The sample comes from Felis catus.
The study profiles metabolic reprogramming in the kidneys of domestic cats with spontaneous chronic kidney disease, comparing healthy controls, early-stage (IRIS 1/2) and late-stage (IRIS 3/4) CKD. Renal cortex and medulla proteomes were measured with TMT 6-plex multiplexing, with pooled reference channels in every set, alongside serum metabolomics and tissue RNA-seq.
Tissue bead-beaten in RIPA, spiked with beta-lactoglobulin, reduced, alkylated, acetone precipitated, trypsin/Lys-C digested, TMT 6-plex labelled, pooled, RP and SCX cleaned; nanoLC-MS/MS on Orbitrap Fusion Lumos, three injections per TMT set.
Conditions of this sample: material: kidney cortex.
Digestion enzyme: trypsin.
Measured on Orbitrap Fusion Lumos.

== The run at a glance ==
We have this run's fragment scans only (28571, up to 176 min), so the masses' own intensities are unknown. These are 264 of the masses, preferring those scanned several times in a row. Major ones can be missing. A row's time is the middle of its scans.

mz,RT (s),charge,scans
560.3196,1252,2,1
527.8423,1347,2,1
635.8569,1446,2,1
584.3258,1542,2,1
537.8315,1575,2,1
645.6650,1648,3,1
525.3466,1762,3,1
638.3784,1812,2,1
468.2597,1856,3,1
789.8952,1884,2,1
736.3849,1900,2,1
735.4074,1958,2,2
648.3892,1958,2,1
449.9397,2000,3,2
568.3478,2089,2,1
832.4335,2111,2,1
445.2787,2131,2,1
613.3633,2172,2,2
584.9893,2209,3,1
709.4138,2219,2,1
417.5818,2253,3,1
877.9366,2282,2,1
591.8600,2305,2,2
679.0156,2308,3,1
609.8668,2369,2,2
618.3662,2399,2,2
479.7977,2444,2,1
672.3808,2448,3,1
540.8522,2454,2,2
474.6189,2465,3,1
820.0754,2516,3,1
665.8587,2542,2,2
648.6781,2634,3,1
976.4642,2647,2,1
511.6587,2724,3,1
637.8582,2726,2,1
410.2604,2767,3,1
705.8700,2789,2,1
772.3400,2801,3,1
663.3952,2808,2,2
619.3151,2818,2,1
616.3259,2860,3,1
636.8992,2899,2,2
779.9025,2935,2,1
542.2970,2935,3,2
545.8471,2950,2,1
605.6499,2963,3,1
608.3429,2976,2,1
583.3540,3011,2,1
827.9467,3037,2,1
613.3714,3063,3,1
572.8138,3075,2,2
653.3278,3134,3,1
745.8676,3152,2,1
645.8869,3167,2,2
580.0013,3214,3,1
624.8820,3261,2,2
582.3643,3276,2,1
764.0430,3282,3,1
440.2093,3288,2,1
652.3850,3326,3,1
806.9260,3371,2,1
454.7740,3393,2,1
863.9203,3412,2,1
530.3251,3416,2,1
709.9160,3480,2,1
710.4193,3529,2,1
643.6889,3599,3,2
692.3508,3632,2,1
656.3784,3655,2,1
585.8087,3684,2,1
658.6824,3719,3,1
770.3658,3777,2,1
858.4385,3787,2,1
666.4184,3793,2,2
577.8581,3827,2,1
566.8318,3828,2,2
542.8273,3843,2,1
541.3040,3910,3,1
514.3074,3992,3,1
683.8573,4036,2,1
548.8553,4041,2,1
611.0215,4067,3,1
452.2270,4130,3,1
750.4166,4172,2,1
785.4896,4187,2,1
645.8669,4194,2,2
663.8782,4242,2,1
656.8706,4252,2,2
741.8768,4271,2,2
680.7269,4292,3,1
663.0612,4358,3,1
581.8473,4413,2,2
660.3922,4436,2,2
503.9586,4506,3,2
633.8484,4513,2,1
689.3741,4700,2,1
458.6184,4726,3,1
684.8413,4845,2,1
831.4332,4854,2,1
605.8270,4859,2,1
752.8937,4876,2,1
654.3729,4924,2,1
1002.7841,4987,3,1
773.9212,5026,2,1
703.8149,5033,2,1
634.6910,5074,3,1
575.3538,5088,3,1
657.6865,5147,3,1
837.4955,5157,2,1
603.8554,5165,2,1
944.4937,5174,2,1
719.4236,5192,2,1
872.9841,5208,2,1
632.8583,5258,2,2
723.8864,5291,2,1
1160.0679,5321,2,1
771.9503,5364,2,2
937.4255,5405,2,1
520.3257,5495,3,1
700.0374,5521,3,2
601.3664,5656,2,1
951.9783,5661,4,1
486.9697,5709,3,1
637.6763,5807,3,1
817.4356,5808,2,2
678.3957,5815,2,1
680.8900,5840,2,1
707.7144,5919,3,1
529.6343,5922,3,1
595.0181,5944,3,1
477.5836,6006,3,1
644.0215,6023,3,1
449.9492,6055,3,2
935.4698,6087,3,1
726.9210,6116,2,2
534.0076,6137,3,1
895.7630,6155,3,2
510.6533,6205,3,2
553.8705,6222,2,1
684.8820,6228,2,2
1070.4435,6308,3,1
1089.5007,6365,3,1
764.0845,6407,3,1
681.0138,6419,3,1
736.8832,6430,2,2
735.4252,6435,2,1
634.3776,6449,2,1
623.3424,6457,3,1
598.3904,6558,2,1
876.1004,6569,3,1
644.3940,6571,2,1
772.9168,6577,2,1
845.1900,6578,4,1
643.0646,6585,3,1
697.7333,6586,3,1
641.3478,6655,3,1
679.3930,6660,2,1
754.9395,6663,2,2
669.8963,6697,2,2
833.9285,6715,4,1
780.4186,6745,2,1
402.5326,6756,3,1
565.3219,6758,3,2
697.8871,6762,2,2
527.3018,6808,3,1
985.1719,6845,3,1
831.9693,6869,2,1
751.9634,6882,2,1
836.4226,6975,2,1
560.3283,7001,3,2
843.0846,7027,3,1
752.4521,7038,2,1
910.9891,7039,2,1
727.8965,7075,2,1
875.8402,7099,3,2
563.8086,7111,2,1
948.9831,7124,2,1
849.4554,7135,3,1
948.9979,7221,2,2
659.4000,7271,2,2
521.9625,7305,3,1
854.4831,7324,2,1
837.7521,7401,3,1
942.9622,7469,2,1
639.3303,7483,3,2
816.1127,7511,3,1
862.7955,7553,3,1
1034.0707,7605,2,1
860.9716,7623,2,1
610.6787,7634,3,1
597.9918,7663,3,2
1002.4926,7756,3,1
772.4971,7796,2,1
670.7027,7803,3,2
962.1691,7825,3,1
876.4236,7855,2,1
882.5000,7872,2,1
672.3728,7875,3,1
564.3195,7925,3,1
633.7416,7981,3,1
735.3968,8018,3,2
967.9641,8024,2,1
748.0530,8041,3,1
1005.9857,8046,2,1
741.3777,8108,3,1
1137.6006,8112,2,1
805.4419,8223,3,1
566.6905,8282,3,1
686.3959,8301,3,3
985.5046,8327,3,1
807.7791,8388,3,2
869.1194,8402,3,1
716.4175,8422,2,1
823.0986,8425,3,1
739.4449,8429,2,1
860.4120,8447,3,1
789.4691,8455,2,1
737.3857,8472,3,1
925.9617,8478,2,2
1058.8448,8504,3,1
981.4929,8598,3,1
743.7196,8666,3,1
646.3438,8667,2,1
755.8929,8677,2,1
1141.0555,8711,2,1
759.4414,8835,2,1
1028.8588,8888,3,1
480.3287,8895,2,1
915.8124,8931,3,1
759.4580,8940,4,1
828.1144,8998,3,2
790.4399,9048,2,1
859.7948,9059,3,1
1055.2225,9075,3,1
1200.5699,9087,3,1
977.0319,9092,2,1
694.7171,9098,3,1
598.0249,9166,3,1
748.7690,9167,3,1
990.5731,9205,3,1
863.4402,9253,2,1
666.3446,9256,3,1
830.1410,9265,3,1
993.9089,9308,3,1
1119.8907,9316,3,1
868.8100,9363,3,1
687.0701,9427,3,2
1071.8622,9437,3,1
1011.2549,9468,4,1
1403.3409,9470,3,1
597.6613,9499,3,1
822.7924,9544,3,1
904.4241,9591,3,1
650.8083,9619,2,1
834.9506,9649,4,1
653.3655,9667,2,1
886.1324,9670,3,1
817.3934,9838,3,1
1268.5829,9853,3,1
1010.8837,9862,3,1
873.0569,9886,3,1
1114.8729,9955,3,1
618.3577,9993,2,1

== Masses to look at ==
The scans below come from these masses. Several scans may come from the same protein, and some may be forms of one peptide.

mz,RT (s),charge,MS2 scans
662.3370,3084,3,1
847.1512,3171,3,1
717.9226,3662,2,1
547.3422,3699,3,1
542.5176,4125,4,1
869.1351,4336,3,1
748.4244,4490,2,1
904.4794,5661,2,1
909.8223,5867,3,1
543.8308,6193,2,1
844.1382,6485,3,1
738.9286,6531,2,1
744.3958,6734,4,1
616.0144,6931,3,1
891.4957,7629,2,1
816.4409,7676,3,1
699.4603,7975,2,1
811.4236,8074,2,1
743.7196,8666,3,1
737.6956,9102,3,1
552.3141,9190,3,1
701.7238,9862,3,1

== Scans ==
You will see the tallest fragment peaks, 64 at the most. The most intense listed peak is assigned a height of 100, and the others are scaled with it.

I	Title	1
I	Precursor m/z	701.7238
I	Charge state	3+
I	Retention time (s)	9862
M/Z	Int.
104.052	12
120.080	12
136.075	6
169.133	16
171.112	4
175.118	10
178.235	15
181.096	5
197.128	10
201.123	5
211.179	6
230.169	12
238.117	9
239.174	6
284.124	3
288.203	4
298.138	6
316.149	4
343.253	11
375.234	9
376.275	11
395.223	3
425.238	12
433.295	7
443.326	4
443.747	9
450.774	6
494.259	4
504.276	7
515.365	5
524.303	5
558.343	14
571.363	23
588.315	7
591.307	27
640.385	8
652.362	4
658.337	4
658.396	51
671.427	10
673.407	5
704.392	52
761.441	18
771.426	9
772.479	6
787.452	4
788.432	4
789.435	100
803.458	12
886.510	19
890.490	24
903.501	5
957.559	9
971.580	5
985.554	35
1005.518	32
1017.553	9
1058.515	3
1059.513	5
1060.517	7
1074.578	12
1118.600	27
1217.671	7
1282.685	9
ID: (tmt)-LLDSMPVLDSVLSESLR
Confidence in the match: 99%
From: Prostacyclin synthase (PTGIS, A0ABI7XVQ9)
Explained peaks: M immonium 104.052; PV-28 internal 169.133; y1 175.118; PV internal 197.128; LS internal 201.123; cleaved tag 230.169; y2 288.203; LDS-18 internal 298.138; LDS internal 316.149; b1 343.253; y3 375.234; PVLD internal 425.238; y9-18^2 494.259; y4 504.276; b3 571.363; y5 591.307; b4-18 640.385; b4 658.396; y6 704.392; a5 761.441; b5-18 771.426; b5 789.435; y7 803.458; y8 890.490; a7 957.559; b7 985.554; y9 1005.518; y10 1118.600; y11 1217.671; b10-18 1282.685

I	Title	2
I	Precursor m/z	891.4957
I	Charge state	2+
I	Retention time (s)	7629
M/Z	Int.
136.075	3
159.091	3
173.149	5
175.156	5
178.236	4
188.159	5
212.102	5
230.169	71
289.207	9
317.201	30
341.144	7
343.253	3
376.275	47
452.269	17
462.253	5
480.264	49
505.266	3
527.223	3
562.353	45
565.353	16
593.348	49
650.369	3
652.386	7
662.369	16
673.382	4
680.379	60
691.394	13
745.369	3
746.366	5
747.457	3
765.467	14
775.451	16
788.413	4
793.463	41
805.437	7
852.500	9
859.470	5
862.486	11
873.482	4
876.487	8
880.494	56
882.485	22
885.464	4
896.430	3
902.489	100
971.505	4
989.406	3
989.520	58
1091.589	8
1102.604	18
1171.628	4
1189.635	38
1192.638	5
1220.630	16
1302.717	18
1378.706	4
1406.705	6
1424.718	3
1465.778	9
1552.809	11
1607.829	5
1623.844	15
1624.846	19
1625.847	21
ID: (tmt)-SYLSLSPNEWK(tmt)
Confidence in the match: 99%
From: Ig-like domain-containing protein (A0ABI7XR57)
Explained peaks: Y immonium 136.075; W immonium 159.091; PN internal 212.102; cleaved tag 230.169; a1 289.207; b1 317.201; PNE internal 341.144; y1 376.275; a2 452.269; b2-18 462.253; b2 480.264; PNEW internal 527.223; y2 562.353; a3 565.353; b3 593.348; a4 652.386; b4-18 662.369; y3-18 673.382; b4 680.379; y3 691.394; a5 765.467; b5-18 775.451; y4-17 788.413; b5 793.463; y4 805.437; a6 852.500; b6-18 862.486; b6 880.494; parent-18^2 882.485; y5-17 885.464; y5 902.489; y6-18 971.505; y6 989.520; b8 1091.589; y7 1102.604; y8-18 1171.628; y8 1189.635; a9 1192.638; b9 1220.630; y9 1302.717; a10 1378.706; b10 1406.705; y10 1465.778

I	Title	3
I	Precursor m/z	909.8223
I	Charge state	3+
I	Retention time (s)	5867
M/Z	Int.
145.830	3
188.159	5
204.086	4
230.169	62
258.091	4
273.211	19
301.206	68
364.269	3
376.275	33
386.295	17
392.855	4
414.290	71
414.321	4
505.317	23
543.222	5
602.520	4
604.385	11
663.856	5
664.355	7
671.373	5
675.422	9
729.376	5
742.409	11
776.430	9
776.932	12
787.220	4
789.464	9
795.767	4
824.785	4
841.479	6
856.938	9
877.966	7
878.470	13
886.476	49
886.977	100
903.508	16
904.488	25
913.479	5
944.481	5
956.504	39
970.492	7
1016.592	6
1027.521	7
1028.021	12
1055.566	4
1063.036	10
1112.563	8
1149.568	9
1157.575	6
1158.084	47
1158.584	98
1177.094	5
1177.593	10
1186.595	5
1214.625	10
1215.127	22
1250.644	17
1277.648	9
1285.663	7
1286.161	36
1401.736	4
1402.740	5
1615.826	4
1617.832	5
ID: (tmt)-ALPC(cam)AVDVRDEQQINNAVEK(tmt)
Confidence in the match: 99%
From: Hydroxysteroid dehydrogenase-like protein 2 (HSDL2, A0ABI7WY11)
Explained peaks: cleaved tag 230.169; a1 273.211; b1 301.206; y1 376.275; a2 386.295; b2 414.290; y2 505.317; PC(cam)AVD internal 543.222; y3 604.385; b10^2 663.856; b10^2 isotope 664.355; b4 671.373; y4 675.422; b5 742.409; y5 789.464; b6 841.479; y13-17^2 877.966; y13-17^2 isotope 878.470; y13^2 886.476; y13^2 isotope 886.977; y6 903.508; b7 956.504; y7 1016.592; b8 1055.566; y18^2 1157.575

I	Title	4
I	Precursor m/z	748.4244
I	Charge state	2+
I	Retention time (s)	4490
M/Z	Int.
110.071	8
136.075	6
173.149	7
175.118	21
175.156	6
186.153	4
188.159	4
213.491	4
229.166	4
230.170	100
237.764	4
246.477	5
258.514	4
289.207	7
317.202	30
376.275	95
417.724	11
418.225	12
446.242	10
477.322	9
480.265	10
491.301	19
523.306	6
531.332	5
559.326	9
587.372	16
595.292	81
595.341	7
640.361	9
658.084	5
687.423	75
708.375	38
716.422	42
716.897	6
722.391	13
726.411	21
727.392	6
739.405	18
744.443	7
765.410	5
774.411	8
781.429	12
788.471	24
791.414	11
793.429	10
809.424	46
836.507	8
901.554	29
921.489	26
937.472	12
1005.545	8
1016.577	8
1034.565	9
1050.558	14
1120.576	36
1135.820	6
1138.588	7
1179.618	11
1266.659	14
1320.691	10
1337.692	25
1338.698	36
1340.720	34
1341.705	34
ID: (tmt)-SYDLTPVDK(tmt)
Confidence in the match: 99%
From: Sec1 family domain containing 1 (SCFD1, A0ABI7YZY4)
Explained peaks: Y immonium 136.075; cleaved tag 230.170; a1 289.207; b1 317.202; y1 376.275; b2 480.265; y2 491.301; b3 595.292; y4 687.423; b4 708.375; a5 781.429; y5 788.471; b5-18 791.414; b5 809.424; y6 901.554; b7 1005.545; y7 1016.577; b8 1120.576

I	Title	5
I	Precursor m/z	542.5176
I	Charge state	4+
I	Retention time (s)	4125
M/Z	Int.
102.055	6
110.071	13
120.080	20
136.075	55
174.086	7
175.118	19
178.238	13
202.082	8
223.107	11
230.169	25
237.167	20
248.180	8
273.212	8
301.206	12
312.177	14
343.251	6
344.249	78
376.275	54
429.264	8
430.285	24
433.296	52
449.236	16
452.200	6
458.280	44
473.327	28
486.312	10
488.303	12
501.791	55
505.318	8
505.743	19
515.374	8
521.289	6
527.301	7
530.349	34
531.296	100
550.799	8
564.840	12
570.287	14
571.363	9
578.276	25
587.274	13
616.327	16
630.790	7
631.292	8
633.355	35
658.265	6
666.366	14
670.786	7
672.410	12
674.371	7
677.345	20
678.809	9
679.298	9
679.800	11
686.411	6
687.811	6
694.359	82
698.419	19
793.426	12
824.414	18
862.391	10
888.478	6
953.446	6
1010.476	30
ID: (tmt)-SVDYVNSYGEFVEHHR
Confidence in the match: 99%
From: thioredoxin-disulfide reductase (NADPH) (TXNRD3, A0ABI7X9Z7)
Explained peaks: E immonium 102.055; H immonium 110.071; F immonium 120.080; Y immonium 136.075; y1 175.118; cleaved tag 230.169; y2 312.177; y3 449.236; y8^2 505.743; b3 531.296; y4 578.276; y9^2 587.274; y10^2 630.790; y10^2 isotope 631.292; a4 666.366; y5 677.345; y11-18^2 678.809; y11-17^2 679.298; y11-17^2 isotope 679.800; y11^2 687.811; b4 694.359; b5 793.426; y6 824.414; y8 1010.476

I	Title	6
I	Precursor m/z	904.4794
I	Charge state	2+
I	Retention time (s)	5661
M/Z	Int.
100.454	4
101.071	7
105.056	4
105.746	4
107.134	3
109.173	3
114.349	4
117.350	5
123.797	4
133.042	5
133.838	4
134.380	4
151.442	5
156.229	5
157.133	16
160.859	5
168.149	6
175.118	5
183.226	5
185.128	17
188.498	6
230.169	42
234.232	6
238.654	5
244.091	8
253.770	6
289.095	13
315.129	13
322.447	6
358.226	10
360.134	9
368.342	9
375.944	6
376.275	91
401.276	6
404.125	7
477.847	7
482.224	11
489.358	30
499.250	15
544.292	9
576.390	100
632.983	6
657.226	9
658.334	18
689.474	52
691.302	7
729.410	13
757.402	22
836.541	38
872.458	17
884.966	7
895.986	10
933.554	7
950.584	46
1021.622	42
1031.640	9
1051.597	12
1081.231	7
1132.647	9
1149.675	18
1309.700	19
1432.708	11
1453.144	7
ID: AIANEC(cam)QANFISIK(tmt)
Confidence in the match: 99%
From: Transitional endoplasmic reticulum ATPase (VCP, A0ABI7XMA1)
Explained peaks: Q immonium 101.071; C(cam) immonium 133.042; a2 157.133; b2 185.128; cleaved tag 230.169; NE internal 244.091; C(cam)Q internal 289.095; ANE internal 315.129; C(cam)QA internal 360.134; y1 376.275; NEC(cam) internal 404.125; b5-17 482.224; y2 489.358; b5 499.250; y3 576.390; y4 689.474; y5 836.541; y6-17 933.554; y6 950.584; y7 1021.622; y8-17 1132.647; y8 1149.675; y9 1309.700

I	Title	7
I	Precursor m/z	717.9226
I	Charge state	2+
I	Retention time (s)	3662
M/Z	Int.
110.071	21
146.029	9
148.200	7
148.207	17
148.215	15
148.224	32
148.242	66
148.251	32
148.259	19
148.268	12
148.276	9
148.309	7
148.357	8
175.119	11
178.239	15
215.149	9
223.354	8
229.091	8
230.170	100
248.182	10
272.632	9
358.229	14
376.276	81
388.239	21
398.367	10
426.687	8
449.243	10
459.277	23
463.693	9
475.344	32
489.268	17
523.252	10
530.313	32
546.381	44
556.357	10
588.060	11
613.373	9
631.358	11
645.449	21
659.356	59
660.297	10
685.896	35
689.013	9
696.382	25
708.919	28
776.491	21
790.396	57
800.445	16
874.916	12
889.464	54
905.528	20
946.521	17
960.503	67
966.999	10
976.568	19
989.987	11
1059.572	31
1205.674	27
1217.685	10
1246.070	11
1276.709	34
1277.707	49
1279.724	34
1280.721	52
ID: (tmt)-GTAAEMVAVK(tmt)
Confidence in the match: 99%
From: Sec1 family domain containing 1 (SCFD1, A0ABI7YZY4)
Explained peaks: cleaved tag 230.170; y1 376.276; b2 388.239; b3 459.277; y2 475.344; b4 530.313; y3 546.381; a5 631.358; y4 645.449; b5 659.356; parent-18^2 708.919; y5 776.491; b6 790.396; b7 889.464; y6 905.528; b8 960.503; y7 976.568; b9 1059.572

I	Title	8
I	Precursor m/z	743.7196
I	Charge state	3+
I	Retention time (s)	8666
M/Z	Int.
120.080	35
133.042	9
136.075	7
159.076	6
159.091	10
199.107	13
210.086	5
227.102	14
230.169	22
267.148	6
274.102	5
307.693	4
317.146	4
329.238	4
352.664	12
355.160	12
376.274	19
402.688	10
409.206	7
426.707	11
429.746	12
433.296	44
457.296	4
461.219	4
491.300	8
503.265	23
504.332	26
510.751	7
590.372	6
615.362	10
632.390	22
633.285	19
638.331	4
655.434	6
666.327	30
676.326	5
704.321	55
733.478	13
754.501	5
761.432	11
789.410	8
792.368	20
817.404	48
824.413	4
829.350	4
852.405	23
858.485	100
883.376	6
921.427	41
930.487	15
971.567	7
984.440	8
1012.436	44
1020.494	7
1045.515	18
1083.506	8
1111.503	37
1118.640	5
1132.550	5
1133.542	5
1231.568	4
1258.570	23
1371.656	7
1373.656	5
ID: (tmt)-SGEYWC(cam)VFLPEQAGK(tmt)
Confidence in the match: 99%
From: Ig-like domain-containing protein (A0ABI8AF47)
Explained peaks: F immonium 120.080; C(cam) immonium 133.042; Y immonium 136.075; W immonium 159.091; PE-28 internal 199.107; PE internal 227.102; cleaved tag 230.169; PEQ internal 355.160; y1 376.274; y6^2 429.746; y2 433.296; b3 503.265; y3 504.332; y4-17 615.362; y4 632.390; a4 638.331; b4 666.327; y5 761.432; a5 824.413; b5 852.405; y6 858.485; y7 971.567; a6 984.440; b6 1012.436; a7 1083.506; b7 1111.503; y8 1118.640; b8 1258.570; b9 1371.656

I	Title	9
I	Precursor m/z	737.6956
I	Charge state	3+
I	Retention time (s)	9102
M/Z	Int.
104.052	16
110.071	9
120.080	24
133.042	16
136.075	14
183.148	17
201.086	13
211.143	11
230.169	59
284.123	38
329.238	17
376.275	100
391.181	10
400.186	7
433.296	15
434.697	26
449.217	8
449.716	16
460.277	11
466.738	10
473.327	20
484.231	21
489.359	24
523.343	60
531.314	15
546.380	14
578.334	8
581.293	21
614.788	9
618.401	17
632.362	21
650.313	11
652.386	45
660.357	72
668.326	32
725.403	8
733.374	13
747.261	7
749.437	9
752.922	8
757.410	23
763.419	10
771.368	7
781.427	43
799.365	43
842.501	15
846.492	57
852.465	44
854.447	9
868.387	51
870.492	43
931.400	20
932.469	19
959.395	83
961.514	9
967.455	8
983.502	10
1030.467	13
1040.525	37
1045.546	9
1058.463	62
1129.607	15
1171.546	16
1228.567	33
ID: (tmt)-YGMSMC(cam)VLGMAEEFK(tmt)
Confidence in the match: 99%
From: Hydroxysteroid dehydrogenase-like protein 2 (HSDL2, A0ABI7WY11)
Explained peaks: M immonium 104.052; F immonium 120.080; C(cam) immonium 133.042; Y immonium 136.075; AE internal 201.086; cleaved tag 230.169; y1 376.275; y2 523.343; b3 581.293; b4-18 650.313; y3 652.386; b4 668.326; y4-18 763.419; a5 771.368; y4 781.427; b5 799.365; y5 852.465; a6 931.400; b6 959.395; y6 983.502; a7 1030.467; y7 1040.525; b7 1058.463; b8 1171.546; b9 1228.567

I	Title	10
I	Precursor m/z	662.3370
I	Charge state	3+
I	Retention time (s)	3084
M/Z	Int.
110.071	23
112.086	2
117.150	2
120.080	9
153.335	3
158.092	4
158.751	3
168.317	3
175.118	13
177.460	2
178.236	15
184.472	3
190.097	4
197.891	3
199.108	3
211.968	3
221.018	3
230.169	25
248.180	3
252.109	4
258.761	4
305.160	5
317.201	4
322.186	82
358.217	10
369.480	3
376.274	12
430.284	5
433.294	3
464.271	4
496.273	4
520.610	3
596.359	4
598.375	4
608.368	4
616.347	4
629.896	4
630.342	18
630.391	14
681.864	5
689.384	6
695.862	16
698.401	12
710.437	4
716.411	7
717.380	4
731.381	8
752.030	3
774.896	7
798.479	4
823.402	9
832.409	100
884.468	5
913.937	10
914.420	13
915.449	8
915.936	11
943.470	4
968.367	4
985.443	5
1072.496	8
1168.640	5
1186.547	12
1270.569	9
ID: (tmt)-SLERPTSATSMASDFR
Confidence in the match: 99%
From: Sorbin and SH3 domain containing 2 (SORBS2, A0ABI7X4B2)
Explained peaks: R-17 immonium 112.086; F immonium 120.080; y1-17 158.092; y1 175.118; PT internal 199.108; cleaved tag 230.169; y2-17 305.160; b1 317.201; y2 322.186; b4^2 358.217; b2 430.284; b10^2 630.342; b11^2 695.862; b4-17 698.401; b12^2 731.381; b13^2 774.896; b14-18^2 823.402; b14^2 832.409; y9 985.443; y12 1270.569

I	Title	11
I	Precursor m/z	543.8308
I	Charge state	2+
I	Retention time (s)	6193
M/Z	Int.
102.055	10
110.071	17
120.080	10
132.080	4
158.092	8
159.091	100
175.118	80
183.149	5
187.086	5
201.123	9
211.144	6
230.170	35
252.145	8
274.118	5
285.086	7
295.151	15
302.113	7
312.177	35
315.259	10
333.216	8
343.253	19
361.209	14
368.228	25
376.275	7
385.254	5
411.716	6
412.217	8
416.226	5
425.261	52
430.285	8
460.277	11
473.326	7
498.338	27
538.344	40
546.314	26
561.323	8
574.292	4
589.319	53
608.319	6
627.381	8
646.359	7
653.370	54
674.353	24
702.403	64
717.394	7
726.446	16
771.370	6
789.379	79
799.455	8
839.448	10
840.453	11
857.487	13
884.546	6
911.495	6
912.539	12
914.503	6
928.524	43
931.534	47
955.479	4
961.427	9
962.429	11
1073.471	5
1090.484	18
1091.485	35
ID: (tmt)-MVELPLR
Confidence in the match: 99%
From: Transitional endoplasmic reticulum ATPase (VCP, A0ABI7XMA1)
Explained peaks: E immonium 102.055; y1-17 158.092; y1 175.118; cleaved tag 230.170; a1 333.216; b1 361.209; y3-17 368.228; y3 385.254; b2 460.277; y4 498.338; a3 561.323; b3 589.319; y5 627.381; b4 702.403; y6 726.446; b5 799.455; a6 884.546; b6 912.539

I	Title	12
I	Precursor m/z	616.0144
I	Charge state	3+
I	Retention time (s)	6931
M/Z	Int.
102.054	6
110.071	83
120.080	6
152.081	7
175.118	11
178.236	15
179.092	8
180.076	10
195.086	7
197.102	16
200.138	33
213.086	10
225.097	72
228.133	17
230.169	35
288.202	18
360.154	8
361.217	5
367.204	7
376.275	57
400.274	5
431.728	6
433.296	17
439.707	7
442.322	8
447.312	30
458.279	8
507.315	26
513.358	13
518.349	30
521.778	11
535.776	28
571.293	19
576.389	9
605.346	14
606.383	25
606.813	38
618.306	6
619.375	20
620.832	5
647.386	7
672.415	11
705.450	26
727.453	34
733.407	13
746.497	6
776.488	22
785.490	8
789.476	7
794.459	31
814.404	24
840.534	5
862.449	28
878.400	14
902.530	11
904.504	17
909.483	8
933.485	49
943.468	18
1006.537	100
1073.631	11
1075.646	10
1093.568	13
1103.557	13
ID: (tmt)-DLFQEAHAVVMK(tmt)
Confidence in the match: 99%
From: glutathione transferase (A0ABI7ZEY2)
Explained peaks: E immonium 102.054; H immonium 110.071; F immonium 120.080; cleaved tag 230.169; y1 376.275; b2 458.279; y2 507.315; b7^2 535.776; b8^2 571.293; b3 605.346; y3 606.383; b9^2 620.832; y4 705.450; b4 733.407; y5 776.488; b5 862.449; b6 933.485

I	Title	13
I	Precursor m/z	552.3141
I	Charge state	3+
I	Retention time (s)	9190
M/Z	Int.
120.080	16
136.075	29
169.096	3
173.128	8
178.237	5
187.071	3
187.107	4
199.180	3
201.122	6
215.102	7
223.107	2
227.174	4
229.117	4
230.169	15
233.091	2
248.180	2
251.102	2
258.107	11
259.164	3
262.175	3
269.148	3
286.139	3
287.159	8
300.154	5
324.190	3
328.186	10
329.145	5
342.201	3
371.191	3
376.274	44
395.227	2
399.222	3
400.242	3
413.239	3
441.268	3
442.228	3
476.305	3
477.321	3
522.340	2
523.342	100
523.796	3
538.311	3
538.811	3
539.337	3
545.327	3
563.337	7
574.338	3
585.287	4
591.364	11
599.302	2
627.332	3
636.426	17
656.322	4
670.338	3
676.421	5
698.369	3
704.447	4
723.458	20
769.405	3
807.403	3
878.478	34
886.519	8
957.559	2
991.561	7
ID: VDIIADAAYSIFK(tmt)
Confidence in the match: 99%
From: Hydroxysteroid dehydrogenase-like protein 2 (HSDL2, A0ABI7WY11)
Explained peaks: F immonium 120.080; Y immonium 136.075; SI-28 internal 173.128; AD internal 187.071; a2 187.107; II-28 internal 199.180; SI internal 201.122; b2 215.102; YS-28 internal 223.107; II internal 227.174; DI internal 229.117; cleaved tag 230.169; YS-18 internal 233.091; YS internal 251.102; ADA internal 258.107; y2^2 262.175; IAD internal 300.154; b3 328.186; ADAA internal 329.145; DII internal 342.201; IADA internal 371.191; y1 376.274; DIIA internal 413.239; b4 441.268; y2 523.342; b6 627.332; y3 636.426; b7 698.369; y4 723.458; b8 769.405; y5 886.519; y6 957.559

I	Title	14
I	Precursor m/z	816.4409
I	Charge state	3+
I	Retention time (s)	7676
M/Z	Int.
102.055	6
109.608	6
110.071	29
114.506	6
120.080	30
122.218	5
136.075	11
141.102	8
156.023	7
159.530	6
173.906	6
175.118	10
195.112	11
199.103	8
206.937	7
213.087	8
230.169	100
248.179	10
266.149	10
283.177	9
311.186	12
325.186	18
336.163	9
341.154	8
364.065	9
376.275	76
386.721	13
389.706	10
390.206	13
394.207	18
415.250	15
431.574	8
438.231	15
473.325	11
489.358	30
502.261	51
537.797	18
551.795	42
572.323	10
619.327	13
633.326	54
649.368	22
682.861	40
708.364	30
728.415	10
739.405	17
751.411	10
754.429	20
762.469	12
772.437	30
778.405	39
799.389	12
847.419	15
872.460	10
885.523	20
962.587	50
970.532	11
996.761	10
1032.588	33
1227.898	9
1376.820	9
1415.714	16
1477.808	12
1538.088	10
ID: (tmt)-SAPSVTLFPPSNEELSAN(deam)K(tmt)
Confidence in the match: 75%
From: Ig-like domain-containing protein (A0ABI7XR57), if the peptide is right
Explained peaks: E immonium 102.055; F immonium 120.080; cleaved tag 230.169; y4^2 325.186; y1 376.275; y7-17^2 502.261; b4 572.323; y4 649.368; y11^2 708.364; b6-18 754.429; b6 772.437; b7 885.523; b8 1032.588; y11 1415.714

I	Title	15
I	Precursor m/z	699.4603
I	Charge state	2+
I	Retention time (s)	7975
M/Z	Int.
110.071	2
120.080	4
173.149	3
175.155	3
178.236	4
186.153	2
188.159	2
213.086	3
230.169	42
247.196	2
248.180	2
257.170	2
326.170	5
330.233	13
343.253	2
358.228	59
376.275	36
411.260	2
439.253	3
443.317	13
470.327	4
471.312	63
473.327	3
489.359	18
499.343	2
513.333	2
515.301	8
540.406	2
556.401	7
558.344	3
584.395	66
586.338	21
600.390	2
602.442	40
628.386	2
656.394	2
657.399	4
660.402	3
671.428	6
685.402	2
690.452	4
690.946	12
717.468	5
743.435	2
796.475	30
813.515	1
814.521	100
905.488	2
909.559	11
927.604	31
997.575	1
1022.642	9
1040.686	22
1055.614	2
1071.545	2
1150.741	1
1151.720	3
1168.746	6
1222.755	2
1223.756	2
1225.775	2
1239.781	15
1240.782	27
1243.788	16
ID: (tmt)-QLDLLLPK(tmt)
Confidence in the match: 80%
From: Prostacyclin synthase (PTGIS, A0ABI7XVQ9), if the peptide is right
Explained peaks: cleaved tag 230.169; a1 330.233; b1 358.228; y1 376.275; a2 443.317; b2 471.312; y2 473.327; a3 558.344; b3 586.338; parent-18^2 690.452; parent-17^2 690.946; y6 927.604; b7 1022.642; y7 1040.686

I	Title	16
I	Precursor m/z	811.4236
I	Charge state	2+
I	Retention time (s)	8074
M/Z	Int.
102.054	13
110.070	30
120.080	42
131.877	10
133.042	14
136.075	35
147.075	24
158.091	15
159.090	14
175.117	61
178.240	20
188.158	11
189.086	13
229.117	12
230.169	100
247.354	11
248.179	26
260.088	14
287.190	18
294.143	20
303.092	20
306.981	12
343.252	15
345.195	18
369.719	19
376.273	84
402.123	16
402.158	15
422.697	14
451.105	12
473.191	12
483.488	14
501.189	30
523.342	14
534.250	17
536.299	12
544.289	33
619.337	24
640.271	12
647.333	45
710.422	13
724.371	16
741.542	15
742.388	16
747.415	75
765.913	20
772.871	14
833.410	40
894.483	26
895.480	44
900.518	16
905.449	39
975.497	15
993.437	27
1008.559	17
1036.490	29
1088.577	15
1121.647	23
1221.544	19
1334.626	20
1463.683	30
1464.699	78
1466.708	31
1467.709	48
ID: (tmt)-GC(cam)SLWC(cam)VELIR
Confidence in the match: 99%
From: Queuosine 5'-phosphate N-glycosylase/hydrolase (C9orf64, A0ABI7WK26)
Explained peaks: E immonium 102.054; C(cam) immonium 133.042; y1-17 158.091; W immonium 159.090; y1 175.117; cleaved tag 230.169; b1 287.190; b3 534.250; a4 619.337; b4 647.333; b5 833.410; y7 975.497; b6 993.437; y8 1088.577; b8 1221.544; b9 1334.626

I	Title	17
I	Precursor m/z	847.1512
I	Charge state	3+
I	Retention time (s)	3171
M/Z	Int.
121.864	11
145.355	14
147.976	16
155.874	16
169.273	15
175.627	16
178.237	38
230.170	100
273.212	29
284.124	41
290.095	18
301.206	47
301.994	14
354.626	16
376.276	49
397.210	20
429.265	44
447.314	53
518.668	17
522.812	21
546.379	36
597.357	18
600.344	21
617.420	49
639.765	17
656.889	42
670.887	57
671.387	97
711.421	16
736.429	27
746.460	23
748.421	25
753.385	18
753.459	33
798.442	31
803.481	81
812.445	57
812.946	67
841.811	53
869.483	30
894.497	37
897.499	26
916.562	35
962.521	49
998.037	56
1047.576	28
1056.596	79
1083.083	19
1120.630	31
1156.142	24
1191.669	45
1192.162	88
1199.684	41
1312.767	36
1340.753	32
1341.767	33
ID: (tmt)-AQPARPPPPAQPGEIGEAVAK(tmt)
Confidence in the match: 99%
From: Sorbin and SH3 domain containing 2 (SORBS2, A0ABI7X4B2)
Explained peaks: cleaved tag 230.170; a1 273.212; PGE internal 284.124; b1 301.206; y1 376.276; PGEI internal 397.210; b2 429.265; y2 447.314; b8^2 522.812; y3 546.379; b4 597.357; y10^2 600.344; y4 617.420; b11^2 670.887; b5-17 736.429; y5 746.460; y13^2 748.421; b5 753.459; y6 803.481; b14^2 812.445; b14^2 isotope 812.946; b16^2 897.499; y7 916.562; y19-17^2 1047.576; y10 1199.684; a11 1312.767; b11 1340.753; b11 isotope 1341.767

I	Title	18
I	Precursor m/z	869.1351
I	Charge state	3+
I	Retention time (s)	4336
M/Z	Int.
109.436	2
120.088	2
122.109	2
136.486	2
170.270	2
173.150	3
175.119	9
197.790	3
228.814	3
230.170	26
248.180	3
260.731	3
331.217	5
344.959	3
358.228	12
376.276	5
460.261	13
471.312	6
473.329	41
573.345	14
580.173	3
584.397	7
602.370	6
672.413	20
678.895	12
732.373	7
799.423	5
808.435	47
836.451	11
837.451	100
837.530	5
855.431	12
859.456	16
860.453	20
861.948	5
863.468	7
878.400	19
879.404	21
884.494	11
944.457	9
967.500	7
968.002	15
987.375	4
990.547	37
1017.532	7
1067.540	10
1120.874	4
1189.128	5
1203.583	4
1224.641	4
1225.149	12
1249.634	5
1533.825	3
ID: (tmt)-TEIVPDK(tmt)DGSDPYQEPK(tmt)
Confidence in the match: 99%
From: ethanolamine-phosphate cytidylyltransferase (PCYT2, A0ABI7YH40)
Explained peaks: cleaved tag 230.170; b1 331.217; y1 376.276; b2 460.261; y2 473.329; b3 573.345; y3 602.370; b4 672.413; b8^2 678.895; b11-18^2 799.423; b11^2 808.435; parent-17^3 863.468; b6 884.494; y13^2 967.500; y13^2 isotope 968.002; y6 990.547; y9 1249.634

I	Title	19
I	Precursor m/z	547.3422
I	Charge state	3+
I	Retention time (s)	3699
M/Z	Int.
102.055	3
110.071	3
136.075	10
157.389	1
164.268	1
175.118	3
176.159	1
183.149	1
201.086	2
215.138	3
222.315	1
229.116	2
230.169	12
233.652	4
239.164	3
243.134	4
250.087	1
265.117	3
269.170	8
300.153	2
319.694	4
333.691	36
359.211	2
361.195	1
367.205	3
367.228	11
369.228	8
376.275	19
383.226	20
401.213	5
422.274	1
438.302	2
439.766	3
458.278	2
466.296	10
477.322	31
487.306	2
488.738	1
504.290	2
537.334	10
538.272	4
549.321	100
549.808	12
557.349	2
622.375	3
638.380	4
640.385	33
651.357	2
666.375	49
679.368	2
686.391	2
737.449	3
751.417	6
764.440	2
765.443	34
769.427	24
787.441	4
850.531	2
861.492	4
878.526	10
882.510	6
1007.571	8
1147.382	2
ID: (tmt)-HALDVLSVVTK(tmt)
Confidence in the match: 98%
From: BTB domain-containing protein (IBTK, A0ABI7XHY9)
Explained peaks: H immonium 110.071; cleaved tag 230.169; y2^2 239.164; ALD internal 300.153; b4^2 333.691; b1 367.228; y1 376.275; b5^2 383.226; b6^2 439.766; y2 477.322; a4 638.380; b4 666.375; a5 737.449; b5 765.443; a6 850.531; b6 878.526

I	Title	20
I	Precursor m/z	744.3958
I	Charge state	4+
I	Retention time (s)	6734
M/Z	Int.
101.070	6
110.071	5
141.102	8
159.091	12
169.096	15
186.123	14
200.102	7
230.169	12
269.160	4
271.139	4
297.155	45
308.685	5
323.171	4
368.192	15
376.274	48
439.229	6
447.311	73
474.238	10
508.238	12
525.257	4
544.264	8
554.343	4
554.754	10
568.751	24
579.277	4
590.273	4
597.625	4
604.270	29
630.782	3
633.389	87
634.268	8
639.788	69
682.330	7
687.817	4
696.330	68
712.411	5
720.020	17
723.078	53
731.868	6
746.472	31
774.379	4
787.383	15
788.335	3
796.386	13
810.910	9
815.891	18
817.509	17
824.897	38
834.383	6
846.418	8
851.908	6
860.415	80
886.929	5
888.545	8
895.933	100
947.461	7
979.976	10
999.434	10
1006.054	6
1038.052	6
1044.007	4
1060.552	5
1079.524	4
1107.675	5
ID: (tmt)-EDC(cam)PGPNHAALVTGAAPAQAALWAK(tmt)
Confidence in the match: 99%
From: Nicotinate-nucleotide pyrophosphorylase [carboxylating] (QPRT, A0ABI8AAB2)
Explained peaks: Q immonium 101.070; H immonium 110.071; AP-28 internal 141.102; W immonium 159.091; AP internal 169.096; AQ internal 200.102; cleaved tag 230.169; AQA internal 271.139; PAQ internal 297.155; y3-17^2 308.685; APAQ internal 368.192; y1 376.274; PAQAA internal 439.229; y2 447.311; b2 474.238; b8^2 568.751; b9^2 604.270; b10-18^2 630.782; y3 633.389; b3 634.268; b10^2 639.788; b11-17^2 687.817; b11^2 696.330; y4 746.472; b13-18^2 787.383; b5 788.335; b13^2 796.386; b14-18^2 815.891; y5 817.509; b14^2 824.897; b15-17^2 851.908; b15^2 860.415; b16-18^2 886.929; y6 888.545; b16^2 895.933; b18^2 979.976; b7 999.434; b19^2 1044.007; b20^2 1079.524

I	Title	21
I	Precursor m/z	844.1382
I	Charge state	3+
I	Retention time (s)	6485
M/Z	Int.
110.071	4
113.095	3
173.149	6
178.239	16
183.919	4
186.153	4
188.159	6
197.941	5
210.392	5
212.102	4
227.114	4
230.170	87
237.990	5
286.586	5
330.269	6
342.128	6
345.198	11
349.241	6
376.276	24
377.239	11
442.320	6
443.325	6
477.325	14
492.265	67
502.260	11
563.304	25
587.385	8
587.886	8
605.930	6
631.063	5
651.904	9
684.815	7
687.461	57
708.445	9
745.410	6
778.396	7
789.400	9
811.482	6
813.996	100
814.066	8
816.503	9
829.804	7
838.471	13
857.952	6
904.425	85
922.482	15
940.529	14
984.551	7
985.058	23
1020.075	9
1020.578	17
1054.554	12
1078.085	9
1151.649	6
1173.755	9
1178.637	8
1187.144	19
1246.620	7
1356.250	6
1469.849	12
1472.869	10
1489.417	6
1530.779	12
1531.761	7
ID: (tmt)-FDAPEDPNLEK(tmt)EPLTK(tmt)
Confidence in the match: 99%
From: Succinate dehydrogenase assembly factor 4, mitochondrial (SDHAF4, A0ABI7XTY1)
Explained peaks: PN internal 212.102; cleaved tag 230.170; PED internal 342.128; a1 349.241; y1 376.276; b1 377.239; y2 477.325; b2 492.265; b3 563.304; y6^2 587.385; y6^2 isotope 587.886; y7^2 651.904; y4 687.461; y8^2 708.445; b5 789.400; y10^2 813.996; y5 816.503; parent-17^3 838.471; b11^2 857.952; b6 904.425; b12^2 922.482; PNLEK(tmt)E internal 940.529; y13^2 984.551; y14^2 1020.075; y14^2 isotope 1020.578; y6 1173.755

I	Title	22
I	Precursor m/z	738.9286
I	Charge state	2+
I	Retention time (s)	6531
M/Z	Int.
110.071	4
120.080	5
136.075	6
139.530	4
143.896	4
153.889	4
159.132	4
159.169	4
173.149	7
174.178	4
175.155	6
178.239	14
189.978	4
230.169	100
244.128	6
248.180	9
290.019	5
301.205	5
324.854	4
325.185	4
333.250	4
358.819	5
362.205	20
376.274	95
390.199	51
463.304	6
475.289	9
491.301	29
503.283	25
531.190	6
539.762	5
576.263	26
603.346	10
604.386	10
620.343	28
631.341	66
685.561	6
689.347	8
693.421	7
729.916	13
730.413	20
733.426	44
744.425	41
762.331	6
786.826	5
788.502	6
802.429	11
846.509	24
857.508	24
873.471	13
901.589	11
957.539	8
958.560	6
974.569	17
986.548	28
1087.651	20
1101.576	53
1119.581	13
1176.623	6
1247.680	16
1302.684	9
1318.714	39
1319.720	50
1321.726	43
ID: (tmt)-C(cam)LQLLEDK(tmt)
Confidence in the match: 99%
From: glutathione transferase (A0ABI7ZEY2)
Explained peaks: cleaved tag 230.169; a1 362.205; y1 376.274; b1 390.199; a2 475.289; y2 491.301; b2 503.283; a3 603.346; y3 620.343; b3 631.341; parent-18^2 729.916; parent-17^2 730.413; y4 733.426; b4 744.425; y5 846.509; b5 857.508; y6-17 957.539; a6 958.560; y6 974.569; b6 986.548; y7 1087.651; b7 1101.576

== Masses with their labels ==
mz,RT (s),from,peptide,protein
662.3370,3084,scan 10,(tmt)-SLERPTSATSMASDFR,SORBS2
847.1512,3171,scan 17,(tmt)-AQPARPPPPAQPGEIGEAVAK(tmt),SORBS2
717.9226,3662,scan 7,(tmt)-GTAAEMVAVK(tmt),SCFD1
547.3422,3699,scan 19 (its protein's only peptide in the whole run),(tmt)-HALDVLSVVTK(tmt),IBTK (rests on one peptide)
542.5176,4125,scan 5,(tmt)-SVDYVNSYGEFVEHHR,TXNRD3
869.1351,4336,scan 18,(tmt)-TEIVPDK(tmt)DGSDPYQEPK(tmt),PCYT2
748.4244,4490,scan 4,(tmt)-SYDLTPVDK(tmt),SCFD1
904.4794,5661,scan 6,AIANEC(cam)QANFISIK(tmt),VCP
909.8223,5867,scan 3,(tmt)-ALPC(cam)AVDVRDEQQINNAVEK(tmt),HSDL2
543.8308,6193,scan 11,(tmt)-MVELPLR,VCP
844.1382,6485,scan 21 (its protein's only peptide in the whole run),(tmt)-FDAPEDPNLEK(tmt)EPLTK(tmt),SDHAF4 (rests on one peptide)
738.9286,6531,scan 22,(tmt)-C(cam)LQLLEDK(tmt),glutathione transferase (A0ABI7ZEY2)
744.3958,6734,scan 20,(tmt)-EDC(cam)PGPNHAALVTGAAPAQAALWAK(tmt),QPRT
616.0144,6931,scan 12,(tmt)-DLFQEAHAVVMK(tmt),glutathione transferase (A0ABI7ZEY2)
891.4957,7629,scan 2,(tmt)-SYLSLSPNEWK(tmt),Ig-like domain-containing protein (A0ABI7XR57)
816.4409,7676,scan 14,(tmt)-SAPSVTLFPPSNEELSAN(deam)K(tmt) (uncertain),"Ig-like domain-containing protein (A0ABI7XR57), if the peptide is right"
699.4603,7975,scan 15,(tmt)-QLDLLLPK(tmt) (uncertain),"PTGIS, if the peptide is right"
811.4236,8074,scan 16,(tmt)-GC(cam)SLWC(cam)VELIR,C9orf64
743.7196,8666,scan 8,(tmt)-SGEYWC(cam)VFLPEQAGK(tmt),Ig-like domain-containing protein (A0ABI8AF47)
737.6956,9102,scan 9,(tmt)-YGMSMC(cam)VLGMAEEFK(tmt),HSDL2
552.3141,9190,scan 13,VDIIADAAYSIFK(tmt),HSDL2
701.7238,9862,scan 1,(tmt)-LLDSMPVLDSVLSESLR,PTGIS

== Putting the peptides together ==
- Scans 3, 9 and 13: 3 peptides of Hydroxysteroid dehydrogenase-like protein 2 (HSDL2, A0ABI7WY11). These scans cover residues 68-87, 173-187 and 221-233 of its 418 residues.
- Scans 4 and 7: 2 peptides of Sec1 family domain containing 1 (SCFD1, A0ABI7YZY4). These scans cover residues 214-223 and 315-323 of its 644 residues.
- Scans 6 and 11: 2 peptides of Transitional endoplasmic reticulum ATPase (VCP, A0ABI7XMA1). These scans cover residues 219-225 and 530-543 of its 747 residues.
- Scans 10 and 17: 2 peptides of Sorbin and SH3 domain containing 2 (SORBS2, A0ABI7X4B2). These scans cover residues 642-657 and 1329-1349 of its 1504 residues.
- Scans 12 and 22: 2 peptides of glutathione transferase (A0ABI7ZEY2). These scans cover residues 180-187 and 242-253 of its 277 residues.